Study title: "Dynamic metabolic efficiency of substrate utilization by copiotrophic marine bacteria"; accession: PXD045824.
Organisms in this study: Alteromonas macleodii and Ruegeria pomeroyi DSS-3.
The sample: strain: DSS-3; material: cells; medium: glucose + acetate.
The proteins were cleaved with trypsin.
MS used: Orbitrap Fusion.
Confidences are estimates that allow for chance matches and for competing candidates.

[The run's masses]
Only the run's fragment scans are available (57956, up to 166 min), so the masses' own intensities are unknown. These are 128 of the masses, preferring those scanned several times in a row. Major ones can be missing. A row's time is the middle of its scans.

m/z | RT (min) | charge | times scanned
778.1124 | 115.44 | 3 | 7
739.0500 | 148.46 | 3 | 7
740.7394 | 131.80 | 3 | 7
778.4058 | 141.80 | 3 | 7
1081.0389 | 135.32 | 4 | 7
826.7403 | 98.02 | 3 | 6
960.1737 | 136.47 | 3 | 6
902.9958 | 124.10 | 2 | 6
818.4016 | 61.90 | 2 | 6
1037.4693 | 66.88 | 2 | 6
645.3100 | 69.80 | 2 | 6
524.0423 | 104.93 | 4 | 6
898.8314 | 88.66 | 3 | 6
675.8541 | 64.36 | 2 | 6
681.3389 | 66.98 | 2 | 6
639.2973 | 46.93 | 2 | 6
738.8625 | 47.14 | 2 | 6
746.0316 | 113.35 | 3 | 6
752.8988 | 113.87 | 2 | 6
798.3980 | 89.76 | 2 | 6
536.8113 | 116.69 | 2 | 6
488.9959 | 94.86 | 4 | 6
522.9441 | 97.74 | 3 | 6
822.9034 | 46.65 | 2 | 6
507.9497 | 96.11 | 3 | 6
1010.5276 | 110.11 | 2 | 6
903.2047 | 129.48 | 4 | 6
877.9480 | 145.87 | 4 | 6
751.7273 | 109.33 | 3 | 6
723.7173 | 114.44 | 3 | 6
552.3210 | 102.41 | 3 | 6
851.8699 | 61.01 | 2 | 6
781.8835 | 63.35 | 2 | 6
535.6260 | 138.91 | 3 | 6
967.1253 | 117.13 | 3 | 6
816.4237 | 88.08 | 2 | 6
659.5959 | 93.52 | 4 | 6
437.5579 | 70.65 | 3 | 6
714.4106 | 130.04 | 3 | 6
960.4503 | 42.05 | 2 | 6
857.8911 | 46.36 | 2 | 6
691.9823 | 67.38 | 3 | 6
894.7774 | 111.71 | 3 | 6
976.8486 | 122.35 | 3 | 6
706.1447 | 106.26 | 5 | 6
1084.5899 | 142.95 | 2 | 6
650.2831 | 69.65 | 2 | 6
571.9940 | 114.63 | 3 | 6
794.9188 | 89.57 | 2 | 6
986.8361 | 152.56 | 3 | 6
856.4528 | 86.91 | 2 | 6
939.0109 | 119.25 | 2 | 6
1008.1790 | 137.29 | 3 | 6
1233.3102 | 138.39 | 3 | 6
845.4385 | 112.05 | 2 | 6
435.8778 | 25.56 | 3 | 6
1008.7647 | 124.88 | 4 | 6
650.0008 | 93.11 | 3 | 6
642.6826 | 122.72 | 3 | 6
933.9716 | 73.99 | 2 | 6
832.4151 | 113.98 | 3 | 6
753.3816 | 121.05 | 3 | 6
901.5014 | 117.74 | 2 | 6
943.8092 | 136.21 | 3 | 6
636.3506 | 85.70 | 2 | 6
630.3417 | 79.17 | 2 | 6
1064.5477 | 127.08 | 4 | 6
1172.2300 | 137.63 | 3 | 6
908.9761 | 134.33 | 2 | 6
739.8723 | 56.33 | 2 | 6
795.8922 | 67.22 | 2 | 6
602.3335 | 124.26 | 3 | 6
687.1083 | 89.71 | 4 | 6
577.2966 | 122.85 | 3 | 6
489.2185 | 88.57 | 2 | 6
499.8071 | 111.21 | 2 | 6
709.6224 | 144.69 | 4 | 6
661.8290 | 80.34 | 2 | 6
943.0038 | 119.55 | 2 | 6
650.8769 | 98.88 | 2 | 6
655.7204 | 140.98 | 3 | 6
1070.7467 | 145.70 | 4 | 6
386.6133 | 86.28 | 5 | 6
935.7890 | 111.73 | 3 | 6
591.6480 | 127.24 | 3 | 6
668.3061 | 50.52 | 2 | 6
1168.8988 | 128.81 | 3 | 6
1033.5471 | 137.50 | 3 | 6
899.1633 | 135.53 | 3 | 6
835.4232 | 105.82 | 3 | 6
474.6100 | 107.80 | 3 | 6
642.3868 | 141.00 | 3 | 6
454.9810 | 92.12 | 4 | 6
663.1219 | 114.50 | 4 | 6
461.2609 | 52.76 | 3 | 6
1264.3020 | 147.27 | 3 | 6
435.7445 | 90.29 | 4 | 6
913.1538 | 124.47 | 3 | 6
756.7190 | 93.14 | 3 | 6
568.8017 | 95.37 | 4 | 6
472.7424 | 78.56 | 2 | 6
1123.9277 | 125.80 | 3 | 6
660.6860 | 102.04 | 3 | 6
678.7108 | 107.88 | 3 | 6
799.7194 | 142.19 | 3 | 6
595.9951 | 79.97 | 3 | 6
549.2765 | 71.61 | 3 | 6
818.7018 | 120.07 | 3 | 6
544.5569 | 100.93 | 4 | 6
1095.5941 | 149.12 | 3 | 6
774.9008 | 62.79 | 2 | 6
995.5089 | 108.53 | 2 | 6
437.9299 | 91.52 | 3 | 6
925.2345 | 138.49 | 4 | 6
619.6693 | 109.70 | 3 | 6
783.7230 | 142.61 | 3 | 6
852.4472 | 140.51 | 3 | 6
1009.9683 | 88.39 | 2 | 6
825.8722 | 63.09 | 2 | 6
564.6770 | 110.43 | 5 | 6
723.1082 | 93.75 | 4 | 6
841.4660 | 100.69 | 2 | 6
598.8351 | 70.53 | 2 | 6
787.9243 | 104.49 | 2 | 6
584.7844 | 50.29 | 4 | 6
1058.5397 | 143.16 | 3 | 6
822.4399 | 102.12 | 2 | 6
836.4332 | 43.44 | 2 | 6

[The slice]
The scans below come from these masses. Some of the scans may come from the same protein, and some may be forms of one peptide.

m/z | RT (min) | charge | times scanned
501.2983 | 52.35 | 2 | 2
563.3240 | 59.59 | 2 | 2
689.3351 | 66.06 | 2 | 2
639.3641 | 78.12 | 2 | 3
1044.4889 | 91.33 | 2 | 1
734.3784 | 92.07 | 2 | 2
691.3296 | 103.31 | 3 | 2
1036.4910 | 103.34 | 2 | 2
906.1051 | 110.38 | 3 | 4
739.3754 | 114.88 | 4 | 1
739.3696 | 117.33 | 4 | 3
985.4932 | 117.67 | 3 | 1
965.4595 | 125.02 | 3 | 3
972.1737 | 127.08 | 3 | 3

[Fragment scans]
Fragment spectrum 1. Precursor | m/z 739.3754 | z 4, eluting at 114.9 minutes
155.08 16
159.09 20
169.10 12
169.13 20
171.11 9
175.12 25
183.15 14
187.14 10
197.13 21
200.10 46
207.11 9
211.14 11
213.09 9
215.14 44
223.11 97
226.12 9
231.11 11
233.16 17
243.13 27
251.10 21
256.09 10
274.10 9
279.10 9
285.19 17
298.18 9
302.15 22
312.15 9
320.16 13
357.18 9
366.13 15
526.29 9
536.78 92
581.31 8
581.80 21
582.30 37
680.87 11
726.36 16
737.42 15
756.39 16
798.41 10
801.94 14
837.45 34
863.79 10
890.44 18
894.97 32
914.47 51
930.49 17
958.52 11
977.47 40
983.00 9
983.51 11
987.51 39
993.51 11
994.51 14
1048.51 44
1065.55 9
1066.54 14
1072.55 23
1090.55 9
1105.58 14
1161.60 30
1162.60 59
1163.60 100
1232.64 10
Candidate peptides: {"SYDPVTIDVHPGPLLYDPSEERLWR": "probable, 90%"}
Protein: BNR/Asp-box repeat domain protein (SPO2210, Q5LRB9)
Assignments: 175.12: y1 +R; 1072.55: y8; 536.78: y8^2; 914.47: y15^2; 983.00: y16^2 +H; 798.41: y20^3; 863.79: y22^3 +PV; 251.10: b2 +SY; 366.13: b3 +D; 223.11: a2; 298.18: int. PVT; 312.15: int. DPV; 159.09: immonium W

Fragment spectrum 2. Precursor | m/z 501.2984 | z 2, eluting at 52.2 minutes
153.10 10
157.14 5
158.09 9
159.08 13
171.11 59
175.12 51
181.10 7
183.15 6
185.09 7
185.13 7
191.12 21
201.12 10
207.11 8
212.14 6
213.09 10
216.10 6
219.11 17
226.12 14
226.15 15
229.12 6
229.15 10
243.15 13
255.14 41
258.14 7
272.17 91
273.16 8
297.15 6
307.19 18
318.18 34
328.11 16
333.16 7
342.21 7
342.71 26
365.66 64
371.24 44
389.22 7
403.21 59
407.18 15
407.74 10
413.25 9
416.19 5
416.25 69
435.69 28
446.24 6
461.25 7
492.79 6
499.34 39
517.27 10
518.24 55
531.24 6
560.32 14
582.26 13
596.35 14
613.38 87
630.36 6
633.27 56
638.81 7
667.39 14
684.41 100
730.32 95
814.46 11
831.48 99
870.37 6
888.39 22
Candidate peptides: {"GIFANKVPR": "secure, 99%"}
Protein: BNR/Asp-box repeat domain protein (SPO2210, Q5LRB9)
Assignments: 175.12: y1 +R; 272.17: y2 +P; 371.24: y3 +V; 499.34: y4 +K; 613.38: y5 +N; 307.19: y5^2; 684.41: y6 +A; 342.71: y6^2; 831.48: y7 +F; 416.25: y7^2; 171.11: b2 +GI; 318.18: b3 +F; 389.22: b4 +A; 158.09: y1-NH3; 255.14: y2-NH3; 596.35: y5-NH3; 667.39: y6-NH3; 814.46: y7-NH3; 407.74: y7-NH3^2; 153.10: b2-H2O; 191.12: int. FA-CO; 219.11: int. FA; 243.15: int. NK; 333.16: int. FAN; 342.21: int. NKV; 413.25: int. ANKV; 446.24: int. IFAN; 461.25: int. FANK
Looks chimeric with: LGTPDDMPR, 2+, precursor 501.24. Ions: 403.21: y3; 518.24: y4; 633.27: y5; 730.32: y6; 888.39: y8

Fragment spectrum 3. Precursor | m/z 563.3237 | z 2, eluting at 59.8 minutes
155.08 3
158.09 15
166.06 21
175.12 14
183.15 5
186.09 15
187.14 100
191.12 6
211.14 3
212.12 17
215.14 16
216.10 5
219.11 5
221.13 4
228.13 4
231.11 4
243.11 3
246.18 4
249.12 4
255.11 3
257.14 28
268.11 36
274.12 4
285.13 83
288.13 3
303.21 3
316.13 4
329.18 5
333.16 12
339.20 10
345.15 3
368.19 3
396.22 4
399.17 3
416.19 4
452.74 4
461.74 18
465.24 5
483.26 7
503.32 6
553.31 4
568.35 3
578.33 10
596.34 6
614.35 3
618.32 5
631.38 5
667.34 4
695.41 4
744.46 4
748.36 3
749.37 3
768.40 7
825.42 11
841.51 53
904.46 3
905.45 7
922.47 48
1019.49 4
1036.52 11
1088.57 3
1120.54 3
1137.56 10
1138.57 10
Candidate peptides: {"FHPLQGSIVK": "secure, 99%"}
Protein: BNR/Asp-box repeat domain protein (SPO2210, Q5LRB9)
Assignments: 246.18: y2 +VK; 503.32: y5 +GSI; 631.38: y6 +Q; 744.46: y7 +L; 841.51: y8 +P; 285.13: b2 +FH; 614.35: y6-NH3; 749.37: b7-H2O; 257.14: a2; 339.20: int. PLQ; 396.22: int. PLQG; 483.26: int. PLQGS; 596.34: int. PLQGSI
Looks chimeric with: TLNAFTNPGTNSYKR, 3+, precursor 561.95. Ions: 175.12: y1; 215.14: b2; 303.21: y2; 329.18: b3; 553.31: y4; 768.40: y6; 825.42: y7; 922.47: y8; 1036.52: y9; 1137.56: y10

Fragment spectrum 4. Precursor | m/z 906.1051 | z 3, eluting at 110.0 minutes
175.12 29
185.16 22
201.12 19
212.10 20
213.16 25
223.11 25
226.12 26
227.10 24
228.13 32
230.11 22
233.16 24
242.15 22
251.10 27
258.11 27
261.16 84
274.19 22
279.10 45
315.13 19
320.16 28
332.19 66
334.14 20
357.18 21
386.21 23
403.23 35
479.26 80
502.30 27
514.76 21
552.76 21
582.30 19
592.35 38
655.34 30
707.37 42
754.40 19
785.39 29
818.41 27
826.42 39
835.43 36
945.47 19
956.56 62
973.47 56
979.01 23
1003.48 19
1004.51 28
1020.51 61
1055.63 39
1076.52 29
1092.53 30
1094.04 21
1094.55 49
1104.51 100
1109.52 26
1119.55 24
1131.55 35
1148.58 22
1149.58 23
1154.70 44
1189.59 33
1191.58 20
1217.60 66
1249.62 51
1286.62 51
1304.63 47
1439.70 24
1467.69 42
Candidate peptides: {"YDIPREQAMLSYTQNAQDLFANK": "secure, 99%"}
Protein: BNR/Asp-box repeat domain protein (SPO2210, Q5LRB9)
Assignments: 261.16: y2 +NK; 332.19: y3 +A; 479.26: y4 +F; 592.35: y5 +L; 707.37: y6 +D; 835.43: y7 +Q; 1020.51: y9 +NA; 1148.58: y10 +Q; 1249.62: y11 +T; 279.10: b2 +YD; 973.47: b8; 1104.51: b9 +M; 552.76: b9^2; 1217.60: b10 +L; 1304.63: b11 +S; 1467.69: b12 +Y; 818.41: y7-NH3; 1003.48: y9-NH3; 1131.55: y10-NH3; 1286.62: b11-H2O; 251.10: a2; 945.47: a8; 1076.52: a9; 1439.70: a12; 201.12: int. LS; 212.10: int. TQ-H2O; 230.11: int. TQ; 258.11: int. EQ; 315.13: int. AQD; 357.18: int. QDL; 582.30: int. PREQA; 1149.58: y10 13C
Looks chimeric with: AAVQEGVVVGGGVALVQAGK, 2+, precursor 905.01. Ions: 242.15: b3; 403.23: y4; 502.30: y5; 655.34: b7; 754.40: b8

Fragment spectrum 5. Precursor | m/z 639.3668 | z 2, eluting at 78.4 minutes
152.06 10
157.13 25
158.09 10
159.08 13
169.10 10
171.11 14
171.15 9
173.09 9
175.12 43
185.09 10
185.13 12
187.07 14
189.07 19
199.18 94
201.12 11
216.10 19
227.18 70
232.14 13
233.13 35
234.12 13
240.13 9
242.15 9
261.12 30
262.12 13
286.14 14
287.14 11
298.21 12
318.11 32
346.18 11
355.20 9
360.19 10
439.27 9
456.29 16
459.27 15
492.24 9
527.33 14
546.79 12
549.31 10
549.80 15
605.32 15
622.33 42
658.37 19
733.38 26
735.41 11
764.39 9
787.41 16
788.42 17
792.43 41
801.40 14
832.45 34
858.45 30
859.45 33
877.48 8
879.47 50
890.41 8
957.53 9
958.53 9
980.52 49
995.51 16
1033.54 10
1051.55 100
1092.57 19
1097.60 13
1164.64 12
Candidate peptides: {"ILATSGIYLNGR": "secure, 99%"}
Protein: BNR/Asp-box repeat domain protein (SPO2210, Q5LRB9)
Assignments: 175.12: y1 +R; 232.14: y2 +G; 346.18: y3 +N; 459.27: y4 +L; 622.33: y5 +Y; 735.41: y6 +I; 792.43: y7 +G; 879.47: y8 +S; 980.52: y9 +T; 1051.55: y10 +A; 1164.64: y11 +L; 227.18: b2 +IL; 298.21: b3 +A; 158.09: y1-NH3; 1033.54: y10-H2O; 199.18: a2; 157.13: int. LA-CO; 171.11: int. GI; 173.09: int. AT; 185.13: int. LA
Looks chimeric with: MGEVAEMAPALR, 2+, precursor 637.82. Ions: 189.07: b2; 318.11: b3; 456.29: y4; 527.33: y5; 658.37: y6; 787.41: y7; 858.45: y8

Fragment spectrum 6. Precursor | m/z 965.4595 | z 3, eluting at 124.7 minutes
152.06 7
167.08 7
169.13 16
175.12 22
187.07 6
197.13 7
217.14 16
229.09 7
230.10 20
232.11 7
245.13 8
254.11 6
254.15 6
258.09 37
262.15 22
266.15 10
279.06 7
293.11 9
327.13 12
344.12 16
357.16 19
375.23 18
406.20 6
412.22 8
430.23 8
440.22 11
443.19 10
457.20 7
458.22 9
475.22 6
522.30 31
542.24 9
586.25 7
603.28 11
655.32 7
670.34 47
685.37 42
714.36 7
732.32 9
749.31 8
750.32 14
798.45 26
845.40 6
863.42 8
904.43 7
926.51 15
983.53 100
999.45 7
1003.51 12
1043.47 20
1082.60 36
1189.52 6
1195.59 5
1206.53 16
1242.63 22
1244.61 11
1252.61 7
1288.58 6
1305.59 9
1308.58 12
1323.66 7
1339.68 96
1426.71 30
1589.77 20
Candidate peptides: {"AGESIYEINNDVYSPC[+57.0215]VGQLYFLSR": "secure, 99%"}
Protein: BNR/Asp-box repeat domain protein (SPO2210, Q5LRB9)
Assignments: 175.12: y1 +R; 262.15: y2 +S; 375.23: y3 +L; 522.30: y4 +F; 685.37: y5 +Y; 798.45: y6 +L; 926.51: y7 +Q; 983.53: y8 +G; 1082.60: y9 +V; 1242.63: y10 +C[+57.0215]; 1339.68: y11 +P; 670.34: y11^2; 1426.71: y12 +S; 1589.77: y13 +Y; 458.22: b5; 750.32: b7 +YE; 863.42: b8 +I; 1206.53: b11 +NND; 1305.59: b12 +V; 327.13: b4-H2O; 440.22: b5-H2O; 603.28: b6-H2O; 732.32: b7-H2O; 845.40: b8-H2O; 1288.58: b12-NH3; 430.23: a5; 187.07: int. GE; 229.09: int. NN; 230.10: int. PC[+57.0215]-CO; 258.09: int. PC[+57.0215]; 293.11: int. YE; 344.12: int. NND; 357.16: int. PC[+57.0215]V; 406.20: int. IYE; 443.19: int. NNDV; 457.20: int. INND; 542.24: int. PC[+57.0215]VGQ; 655.32: int. PC[+57.0215]VGQL

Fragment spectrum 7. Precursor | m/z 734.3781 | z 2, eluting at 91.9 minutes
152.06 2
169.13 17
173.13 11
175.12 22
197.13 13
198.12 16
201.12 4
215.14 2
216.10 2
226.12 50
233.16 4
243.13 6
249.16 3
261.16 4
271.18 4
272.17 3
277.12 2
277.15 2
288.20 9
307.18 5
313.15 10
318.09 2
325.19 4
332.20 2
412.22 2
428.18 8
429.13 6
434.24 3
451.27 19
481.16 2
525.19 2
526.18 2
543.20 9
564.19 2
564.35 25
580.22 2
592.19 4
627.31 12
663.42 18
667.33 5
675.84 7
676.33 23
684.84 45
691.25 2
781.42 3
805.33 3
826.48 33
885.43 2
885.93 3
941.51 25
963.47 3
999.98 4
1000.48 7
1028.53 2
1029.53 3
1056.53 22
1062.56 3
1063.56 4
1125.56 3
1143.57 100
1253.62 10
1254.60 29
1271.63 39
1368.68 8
Candidate peptides: {"VPQSDDYVLYIR": "secure, 99%"}
Protein: BNR/Asp-box repeat domain protein (SPO2210, Q5LRB9)
Assignments: 175.12: y1 +R; 288.20: y2 +I; 451.27: y3 +Y; 564.35: y4 +L; 663.42: y5 +V; 826.48: y6 +Y; 941.51: y7 +D; 1056.53: y8 +D; 1143.57: y9 +S; 1271.63: y10 +Q; 1368.68: y11 +P; 684.84: y11^2; 197.13: b2 +VP; 325.19: b3 +Q; 412.22: b4 +S; 805.33: b7 +DDY; 271.18: y2-NH3; 434.24: y3-NH3; 1125.56: y9-H2O; 1253.62: y10-H2O; 1254.60: y10-NH3; 627.31: y10-H2O^2; 675.84: y11-H2O^2; 676.33: y11-NH3^2; 307.18: b3-H2O; 169.13: a2; 198.12: int. PQ-CO; 216.10: int. QS; 226.12: int. PQ; 249.16: int. LY-CO; 277.15: int. LY; 313.15: int. PQS; 318.09: int. SDD; 481.16: int. SDDY; 543.20: int. PQSDD

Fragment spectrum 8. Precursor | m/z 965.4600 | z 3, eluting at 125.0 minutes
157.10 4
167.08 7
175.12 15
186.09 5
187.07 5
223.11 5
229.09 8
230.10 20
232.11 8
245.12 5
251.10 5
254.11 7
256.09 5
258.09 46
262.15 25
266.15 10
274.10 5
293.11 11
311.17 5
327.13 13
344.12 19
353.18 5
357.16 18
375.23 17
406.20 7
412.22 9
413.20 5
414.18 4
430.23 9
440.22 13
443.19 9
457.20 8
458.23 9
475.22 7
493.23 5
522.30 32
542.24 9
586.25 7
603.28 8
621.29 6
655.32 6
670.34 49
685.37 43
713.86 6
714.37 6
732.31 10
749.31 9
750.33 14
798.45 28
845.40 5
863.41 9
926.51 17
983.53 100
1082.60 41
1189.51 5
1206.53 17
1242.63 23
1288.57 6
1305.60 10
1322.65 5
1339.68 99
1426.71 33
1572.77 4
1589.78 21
The same precursor as scan 6 and at about the same time. The peaks in common include that scan's y7, y8, y9, y10, y11, y11^2, y12 and y13.
Candidate peptides: {"AGESIYEINNDVYSPC[+57.0215]VGQLYFLSR": "secure, 99%"}
Protein: BNR/Asp-box repeat domain protein (SPO2210, Q5LRB9)
Assignments: 175.12: y1 +R; 262.15: y2 +S; 375.23: y3 +L; 522.30: y4 +F; 685.37: y5 +Y; 798.45: y6 +L; 926.51: y7 +Q; 983.53: y8 +G; 1082.60: y9 +V; 1242.63: y10 +C[+57.0215]; 1339.68: y11 +P; 670.34: y11^2; 1426.71: y12 +S; 713.86: y12^2; 1589.78: y13 +Y; 458.23: b5; 621.29: b6 +Y; 750.33: b7 +E; 863.41: b8 +I; 1206.53: b11 +NND; 1305.60: b12 +V; 245.12: y2-NH3; 1322.65: y11-NH3; 327.13: b4-H2O; 440.22: b5-H2O; 603.28: b6-H2O; 845.40: b8-H2O; 1189.51: b11-NH3; 1288.57: b12-NH3; 430.23: a5; 157.10: int. VG; 186.09: int. GQ; 187.07: int. GE; 223.11: int. YS-CO; 229.09: int. NN; 230.10: int. PC[+57.0215]-CO; 251.10: int. YS; 256.09: int. GES-H2O; 258.09: int. PC[+57.0215]; 274.10: int. GES; 293.11: int. YE; 344.12: int. NND; 357.16: int. PC[+57.0215]V; 406.20: int. IYE; 443.19: int. NNDV; 457.20: int. INND; 493.23: int. ESIY; 542.24: int. PC[+57.0215]VGQ; 655.32: int. PC[+57.0215]VGQL

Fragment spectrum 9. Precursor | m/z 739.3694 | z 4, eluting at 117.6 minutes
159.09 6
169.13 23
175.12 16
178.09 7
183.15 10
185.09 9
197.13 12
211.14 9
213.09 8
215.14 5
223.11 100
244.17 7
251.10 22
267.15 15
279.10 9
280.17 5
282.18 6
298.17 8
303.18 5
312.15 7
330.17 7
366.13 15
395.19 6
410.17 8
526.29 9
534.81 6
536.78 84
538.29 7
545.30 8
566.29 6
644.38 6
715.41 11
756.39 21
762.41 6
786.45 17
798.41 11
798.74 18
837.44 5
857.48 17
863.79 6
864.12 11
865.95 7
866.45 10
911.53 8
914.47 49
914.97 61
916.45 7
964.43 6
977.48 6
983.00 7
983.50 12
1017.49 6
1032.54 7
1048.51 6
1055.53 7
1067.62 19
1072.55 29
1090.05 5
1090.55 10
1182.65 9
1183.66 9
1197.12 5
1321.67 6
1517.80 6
The same precursor as scan 1, but 3 min later. The peaks in common include scan 1's b3, y1, y8, y8^2, y15^2, y16^2, y20^3 and y22^3.
Candidate peptides: {"SYDPVTIDVHPGPLLYDPSEERLWR": "probable, 90%"}
Protein: BNR/Asp-box repeat domain protein (SPO2210, Q5LRB9)
Assignments: 175.12: y1 +R; 1072.55: y8; 536.78: y8^2; 837.44: y13^2; 865.95: y14^2 +G; 914.47: y15^2 +P; 983.00: y16^2 +H; 1032.54: y17^2 +V; 1090.05: y18^2 +D; 1197.12: y20^2 +TI; 798.41: y20^3; 863.79: y22^3 +PV; 251.10: b2 +SY; 366.13: b3 +D; 1055.53: y8-NH3; 223.11: a2; 169.13: int. PV-CO; 183.15: int. PL-CO; 185.09: int. PS; 197.13: int. PV; 211.14: int. PL; 213.09: int. DP; 215.14: int. TI; 279.10: int. YD; 280.17: int. PVT-H2O; 298.17: int. PVT; 312.15: int. DPV; 330.17: int. TID; 526.29: int. PVTID; 159.09: immonium W; 798.74: y20^3 13C; 864.12: y22^3 13C; 866.45: y14^2 13C; 914.97: y15^2 13C; 983.50: y16^2 13C; 1090.55: y18^2 13C

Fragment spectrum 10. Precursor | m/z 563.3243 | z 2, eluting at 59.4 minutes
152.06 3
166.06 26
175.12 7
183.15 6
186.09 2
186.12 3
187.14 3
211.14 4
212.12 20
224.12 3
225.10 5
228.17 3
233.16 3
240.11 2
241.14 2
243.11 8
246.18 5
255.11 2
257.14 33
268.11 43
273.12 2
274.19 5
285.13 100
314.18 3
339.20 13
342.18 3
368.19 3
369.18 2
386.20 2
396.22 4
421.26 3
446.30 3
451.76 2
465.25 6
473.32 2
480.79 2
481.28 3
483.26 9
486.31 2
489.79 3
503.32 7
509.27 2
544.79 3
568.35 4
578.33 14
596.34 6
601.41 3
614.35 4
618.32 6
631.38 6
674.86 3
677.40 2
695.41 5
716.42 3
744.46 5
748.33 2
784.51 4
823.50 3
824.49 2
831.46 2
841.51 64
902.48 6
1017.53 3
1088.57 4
Same precursor as scan 3 and at about the same time. Recurring here: scan 3's b2, y2, y5, y6, y7 and y8.
Candidate peptides: {"FHPLQGSIVK": "secure, 99%"}
Protein: BNR/Asp-box repeat domain protein (SPO2210, Q5LRB9)
Assignments: 246.18: y2 +VK; 446.30: y4 +SI; 503.32: y5 +G; 631.38: y6 +Q; 744.46: y7 +L; 841.51: y8 +P; 421.26: y8^2; 489.79: y9^2 +H; 285.13: b2 +FH; 228.17: y2-H2O; 614.35: y6-NH3; 823.50: y8-H2O; 824.49: y8-NH3; 480.79: y9-H2O^2; 257.14: a2; 183.15: int. PL-CO; 186.09: int. QG; 211.14: int. PL; 255.11: int. QGS-H2O; 273.12: int. QGS; 339.20: int. PLQ; 386.20: int. LQGS; 396.22: int. PLQG; 483.26: int. PLQGS; 596.34: int. PLQGSI
Looks chimeric with: GANVIFADADDKAVKR, 3+, precursor 563.97. Ions: 175.12: y1; 243.11: b3; 342.18: b4; 473.32: y4; 601.41: y5; 831.46: y7; 1017.53: y9; 1088.57: y10

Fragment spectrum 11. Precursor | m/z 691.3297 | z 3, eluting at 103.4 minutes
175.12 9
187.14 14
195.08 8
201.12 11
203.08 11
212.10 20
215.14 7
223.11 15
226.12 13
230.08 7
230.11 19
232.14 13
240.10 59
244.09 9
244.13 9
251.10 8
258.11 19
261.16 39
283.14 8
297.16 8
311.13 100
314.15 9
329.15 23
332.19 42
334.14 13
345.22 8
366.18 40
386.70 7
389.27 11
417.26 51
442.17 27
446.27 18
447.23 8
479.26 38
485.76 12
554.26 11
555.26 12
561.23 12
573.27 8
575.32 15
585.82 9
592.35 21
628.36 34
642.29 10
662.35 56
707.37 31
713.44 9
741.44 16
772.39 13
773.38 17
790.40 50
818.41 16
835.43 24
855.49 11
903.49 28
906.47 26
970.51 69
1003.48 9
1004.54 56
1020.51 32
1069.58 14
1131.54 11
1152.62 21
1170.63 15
Compared with scan 4, the neutral mass is about 644.33 Da lighter. The peaks in common include that scan's y2, y3, y4, y5, y6, y7 and y9. Moved by the same mass: scan 4's b8 to 329.15 (b3 here), b10 to 573.27 (b5 here).
Candidate peptides: {"EQAMLSYTQNAQDLFANK": "secure, 99%"}
Protein: BNR/Asp-box repeat domain protein (SPO2210, Q5LRB9)
Assignments: 261.16: y2 +NK; 332.19: y3 +A; 479.26: y4 +F; 592.35: y5 +L; 707.37: y6 +D; 835.43: y7 +Q; 906.47: y8 +A; 1020.51: y9 +N; 258.11: b2 +EQ; 329.15: b3 +A; 573.27: b5 +ML; 244.13: y2-NH3; 575.32: y5-NH3; 818.41: y7-NH3; 1003.48: y9-NH3; 1131.54: y10-NH3; 240.10: b2-H2O; 311.13: b3-H2O; 442.17: b4-H2O; 555.26: b5-H2O; 642.29: b6-H2O; 230.11: a2; 201.12: int. LS; 203.08: int. AM; 223.11: int. SY-CO; 244.09: int. QD; 251.10: int. SY; 314.15: int. QNA
Looks chimeric with: RFLPNLNDVTLQSETLGR, 3+, precursor 691.71. Ions: 175.12: y1; 232.14: y2; 345.22: y3; 417.26: b3; 446.27: y4; 628.36: b5; 662.35: y6; 741.44: b6; 790.40: y7; 855.49: b7; 903.49: y8; 970.51: b8; 1004.54: y9; 1069.58: b9; 1170.63: b10

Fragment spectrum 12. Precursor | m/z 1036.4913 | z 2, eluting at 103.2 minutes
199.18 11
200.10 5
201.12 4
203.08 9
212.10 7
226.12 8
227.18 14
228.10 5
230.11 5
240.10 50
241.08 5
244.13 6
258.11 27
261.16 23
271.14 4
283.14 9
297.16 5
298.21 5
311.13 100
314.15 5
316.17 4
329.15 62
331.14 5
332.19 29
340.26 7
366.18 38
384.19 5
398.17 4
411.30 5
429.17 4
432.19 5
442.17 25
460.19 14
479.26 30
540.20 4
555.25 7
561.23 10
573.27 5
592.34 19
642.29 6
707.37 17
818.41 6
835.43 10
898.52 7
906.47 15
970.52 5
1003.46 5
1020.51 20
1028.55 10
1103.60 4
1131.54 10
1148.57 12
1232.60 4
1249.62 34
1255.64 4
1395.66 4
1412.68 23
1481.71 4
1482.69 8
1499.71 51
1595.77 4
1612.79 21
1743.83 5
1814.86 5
Same neutral mass as scan 11, in a different charge state and at about the same time. Recurring here: scan 11's y2, y3, y4, y5, y6, y7, y8 and y9.
Candidate peptides: {"EQAMLSYTQNAQDLFANK": "secure, 99%"}
Protein: BNR/Asp-box repeat domain protein (SPO2210, Q5LRB9)
Assignments: 261.16: y2 +NK; 332.19: y3 +A; 479.26: y4 +F; 592.34: y5 +L; 707.37: y6 +D; 835.43: y7 +Q; 906.47: y8 +A; 1020.51: y9 +N; 1148.57: y10 +Q; 1249.62: y11 +T; 1412.68: y12 +Y; 1499.71: y13 +S; 1612.79: y14 +L; 1743.83: y15 +M; 1814.86: y16 +A; 258.11: b2 +EQ; 329.15: b3 +A; 460.19: b4 +M; 573.27: b5 +L; 244.13: y2-NH3; 818.41: y7-NH3; 1131.54: y10-NH3; 1232.60: y11-NH3; 1395.66: y12-NH3; 1481.71: y13-H2O; 1482.69: y13-NH3; 1595.77: y14-NH3; 240.10: b2-H2O; 241.08: b2-NH3; 311.13: b3-H2O; 442.17: b4-H2O; 555.25: b5-H2O; 642.29: b6-H2O; 230.11: a2; 432.19: a4; 200.10: int. QA; 201.12: int. LS; 203.08: int. AM; 316.17: int. AML; 331.14: int. QAM
Looks chimeric with: IILAVGNVEGVGAVDDQTTGGGGEPVFHTVAK, 3+, precursor 1036.54. Ions: 227.18: b2; 340.26: b3; 411.30: b4; 898.52: y8; 1255.64: y13

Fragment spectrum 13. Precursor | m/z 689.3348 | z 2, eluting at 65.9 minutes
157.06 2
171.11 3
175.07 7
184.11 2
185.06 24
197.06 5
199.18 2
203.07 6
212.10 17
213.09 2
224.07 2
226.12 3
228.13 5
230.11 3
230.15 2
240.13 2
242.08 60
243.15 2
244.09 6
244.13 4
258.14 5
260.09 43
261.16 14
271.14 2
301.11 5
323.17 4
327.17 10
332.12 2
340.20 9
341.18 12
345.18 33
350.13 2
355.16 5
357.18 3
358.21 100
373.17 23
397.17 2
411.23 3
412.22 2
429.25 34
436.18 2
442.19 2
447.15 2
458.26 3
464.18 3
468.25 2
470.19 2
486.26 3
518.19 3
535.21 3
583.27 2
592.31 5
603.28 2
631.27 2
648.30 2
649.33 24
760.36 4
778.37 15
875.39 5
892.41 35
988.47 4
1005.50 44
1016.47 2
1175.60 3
Candidate peptides: {"DSGILNEGYAPNK": "secure, 99%"}
Protein: BNR/Asp-box repeat domain protein (SPO2210, Q5LRB9)
Assignments: 261.16: y2 +NK; 358.21: y3 +P; 429.25: y4 +A; 592.31: y5 +Y; 649.33: y6 +G; 778.37: y7 +E; 892.41: y8 +N; 1005.50: y9 +L; 1175.60: y11 +GI; 203.07: b2 +DS; 260.09: b3 +G; 373.17: b4 +I; 486.26: b5 +L; 243.15: y2-H2O; 244.13: y2-NH3; 340.20: y3-H2O; 341.18: y3-NH3; 411.23: y4-H2O; 412.22: y4-NH3; 760.36: y7-H2O; 875.39: y8-NH3; 988.47: y9-NH3; 185.06: b2-H2O; 242.08: b3-H2O; 355.16: b4-H2O; 468.25: b5-H2O; 583.27: b6-NH3; 175.07: a2; 345.18: a4; 458.26: a5; 171.11: int. GI; 184.11: int. PN-CO; 212.10: int. PN; 228.13: int. LN; 240.13: int. SGI-H2O; 244.09: int. NE; 258.14: int. SGI; 301.11: int. NEG; 332.12: int. EGY-H2O; 350.13: int. EGY; 357.18: int. LNE; 464.18: int. NEGY

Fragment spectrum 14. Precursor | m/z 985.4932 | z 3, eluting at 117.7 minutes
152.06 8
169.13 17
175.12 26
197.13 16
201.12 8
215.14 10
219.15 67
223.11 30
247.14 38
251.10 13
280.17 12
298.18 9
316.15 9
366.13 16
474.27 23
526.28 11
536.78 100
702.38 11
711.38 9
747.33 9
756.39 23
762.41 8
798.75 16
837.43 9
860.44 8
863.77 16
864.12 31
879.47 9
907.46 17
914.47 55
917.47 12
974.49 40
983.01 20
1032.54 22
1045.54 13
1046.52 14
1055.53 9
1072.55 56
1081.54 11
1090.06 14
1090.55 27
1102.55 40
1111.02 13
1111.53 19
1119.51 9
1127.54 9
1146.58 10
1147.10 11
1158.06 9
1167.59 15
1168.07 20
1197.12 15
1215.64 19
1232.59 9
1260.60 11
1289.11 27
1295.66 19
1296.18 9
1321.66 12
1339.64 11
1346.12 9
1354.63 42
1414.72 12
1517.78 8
Same neutral mass as scan 9, in a different charge state and at about the same time. The peaks in common include scan 9's y8, y8^2, y13^2, y15^2, y16^2, y17^2, y18^2 and y20^2.
Candidate peptides: {"SYDPVTIDVHPGPLLYDPSEERLWR": "probable, 90%"}
Protein: BNR/Asp-box repeat domain protein (SPO2210, Q5LRB9)
Assignments: 175.12: y1 +R; 1072.55: y8; 536.78: y8^2; 837.43: y13^2; 914.47: y15^2 +PG; 983.01: y16^2 +H; 1032.54: y17^2 +V; 1090.06: y18^2 +D; 1146.58: y19^2 +I; 1197.12: y20^2 +T; 251.10: b2 +SY; 366.13: b3 +D; 1127.54: b10; 1055.53: y8-NH3; 974.49: y16-NH3^2; 1081.54: y18-NH3^2; 1232.59: b22-NH3^2; 223.11: a2; 280.17: int. PVT-H2O; 298.18: int. PVT; 526.28: int. PVTID

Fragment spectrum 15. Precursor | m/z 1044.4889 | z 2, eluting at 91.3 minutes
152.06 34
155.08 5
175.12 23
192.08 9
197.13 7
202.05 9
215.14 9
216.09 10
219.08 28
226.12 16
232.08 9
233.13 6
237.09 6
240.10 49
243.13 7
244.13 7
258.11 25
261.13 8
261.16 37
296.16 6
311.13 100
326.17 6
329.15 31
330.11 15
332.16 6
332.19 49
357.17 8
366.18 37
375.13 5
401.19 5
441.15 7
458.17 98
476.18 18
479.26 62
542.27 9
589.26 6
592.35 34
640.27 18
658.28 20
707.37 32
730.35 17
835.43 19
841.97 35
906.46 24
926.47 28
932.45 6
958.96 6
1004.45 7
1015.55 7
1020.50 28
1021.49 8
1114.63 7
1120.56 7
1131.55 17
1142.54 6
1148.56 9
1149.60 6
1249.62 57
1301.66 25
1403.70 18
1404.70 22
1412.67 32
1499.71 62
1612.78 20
Relative to scan 12, the neutral mass is about 16.00 Da heavier. Shared peaks include scan 12's y7, y8, y9, y10, y11, y12, y13 and y14. Moved by the same mass: scan 12's b4 to 476.18, b5 to 589.26.
Candidate peptides: {"EQAM[+15.9949]LSYTQNAQDLFANK": "secure, 99%"}
Protein: BNR/Asp-box repeat domain protein (SPO2210, Q5LRB9)
Assignments: 261.16: y2 +NK; 332.19: y3 +A; 479.26: y4 +F; 592.35: y5 +L; 707.37: y6 +D; 835.43: y7 +Q; 906.46: y8 +A; 1020.50: y9 +N; 1148.56: y10 +Q; 1249.62: y11 +T; 1412.67: y12 +Y; 1499.71: y13 +S; 1612.78: y14 +L; 258.11: b2 +EQ; 329.15: b3 +A; 476.18: b4 +M[+15.9949]; 589.26: b5 +L; 244.13: y2-NH3; 1131.55: y10-NH3; 240.10: b2-H2O; 311.13: b3-H2O; 458.17: b4-H2O; 658.28: b6-H2O; 219.08: int. AM[+15.9949]; 233.13: int. M[+15.9949]L-CO; 261.13: int. M[+15.9949]L; 357.17: int. QDL

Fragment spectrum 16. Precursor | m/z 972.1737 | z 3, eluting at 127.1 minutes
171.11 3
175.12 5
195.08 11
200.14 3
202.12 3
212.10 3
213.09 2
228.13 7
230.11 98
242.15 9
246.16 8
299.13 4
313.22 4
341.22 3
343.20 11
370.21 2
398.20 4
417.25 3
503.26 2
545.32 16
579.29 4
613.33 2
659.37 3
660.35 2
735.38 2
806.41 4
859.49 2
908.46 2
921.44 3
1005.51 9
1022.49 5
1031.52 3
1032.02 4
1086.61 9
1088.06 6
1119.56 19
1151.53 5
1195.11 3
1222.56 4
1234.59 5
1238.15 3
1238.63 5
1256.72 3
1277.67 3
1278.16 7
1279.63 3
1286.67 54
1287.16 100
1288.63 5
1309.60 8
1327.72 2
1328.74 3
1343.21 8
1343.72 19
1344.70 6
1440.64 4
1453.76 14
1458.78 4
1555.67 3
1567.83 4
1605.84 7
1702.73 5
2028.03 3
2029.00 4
Candidate peptides: {"TQIPSNVLTTRENLLDNPTFDLWAR": "secure, 99%"}
Protein: BNR/Asp-box repeat domain protein (SPO2210, Q5LRB9)
Assignments: 175.12: y1 +R; 246.16: y2 +A; 545.32: y4 +LW; 660.35: y5 +D; 908.46: y7 +TF; 1005.51: y8 +P; 503.26: y8^2; 1119.56: y9 +N; 1234.59: y10 +D; 1031.52: y17^2; 1088.06: y18^2 +L; 1286.67: y22^2; 1343.21: y23^2 +I; 230.11: b2 +TQ; 343.20: b3 +I; 1277.67: y22-H2O^2; 1278.16: y22-NH3^2; 212.10: b2-H2O; 213.09: b2-NH3; 202.12: a2; 200.14: int. NL-CO; 228.13: int. NL; 299.13: int. PSN; 341.22: int. NLL; 398.20: int. PSNV; 1032.02: y17^2 13C; 1343.72: y23^2 13C
Looks chimeric with: LQFDMSAETDAGVAFDAR, 2+, precursor 972.44. Ions: 242.15: b2; 579.29: y5; 735.38: y7; 806.41: y8; 921.44: y9; 1022.49: y10; 1151.53: y11; 1222.56: y12; 1309.60: y13; 1440.64: y14; 1555.67: y15; 1702.73: y16

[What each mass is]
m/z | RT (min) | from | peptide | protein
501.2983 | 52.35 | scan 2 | GIFANKVPR | BNR/Asp-box repeat domain protein (Q5LRB9)
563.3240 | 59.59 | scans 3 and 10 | FHPLQGSIVK | BNR/Asp-box repeat domain protein (Q5LRB9)
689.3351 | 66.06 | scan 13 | DSGILNEGYAPNK | BNR/Asp-box repeat domain protein (Q5LRB9)
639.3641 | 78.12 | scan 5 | ILATSGIYLNGR | BNR/Asp-box repeat domain protein (Q5LRB9)
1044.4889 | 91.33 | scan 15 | EQAM[+15.9949]LSYTQNAQDLFANK | BNR/Asp-box repeat domain protein (Q5LRB9)
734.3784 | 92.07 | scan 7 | VPQSDDYVLYIR | BNR/Asp-box repeat domain protein (Q5LRB9)
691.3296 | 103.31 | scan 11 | EQAMLSYTQNAQDLFANK | BNR/Asp-box repeat domain protein (Q5LRB9)
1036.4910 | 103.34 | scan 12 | EQAMLSYTQNAQDLFANK | BNR/Asp-box repeat domain protein (Q5LRB9)
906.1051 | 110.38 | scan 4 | YDIPREQAMLSYTQNAQDLFANK | BNR/Asp-box repeat domain protein (Q5LRB9)
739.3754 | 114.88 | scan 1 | SYDPVTIDVHPGPLLYDPSEERLWR | BNR/Asp-box repeat domain protein (Q5LRB9)
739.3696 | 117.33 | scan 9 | SYDPVTIDVHPGPLLYDPSEERLWR | BNR/Asp-box repeat domain protein (Q5LRB9)
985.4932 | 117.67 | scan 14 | SYDPVTIDVHPGPLLYDPSEERLWR | BNR/Asp-box repeat domain protein (Q5LRB9)
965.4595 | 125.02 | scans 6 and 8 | AGESIYEINNDVYSPC[+57.0215]VGQLYFLSR | BNR/Asp-box repeat domain protein (Q5LRB9)
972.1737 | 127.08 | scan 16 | TQIPSNVLTTRENLLDNPTFDLWAR | BNR/Asp-box repeat domain protein (Q5LRB9)

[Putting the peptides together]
- Scans 1, 2, 3, 4, 5, 6, 7, 8, 9, 10, 11, 12, 13, 14, 15 and 16: 10 peptides of BNR/Asp-box repeat domain protein (SPO2210, Q5LRB9). These scans cover residues 12-46, 89-100, 218-229, 257-269, 297-328 and 356-405 of its 716 residues.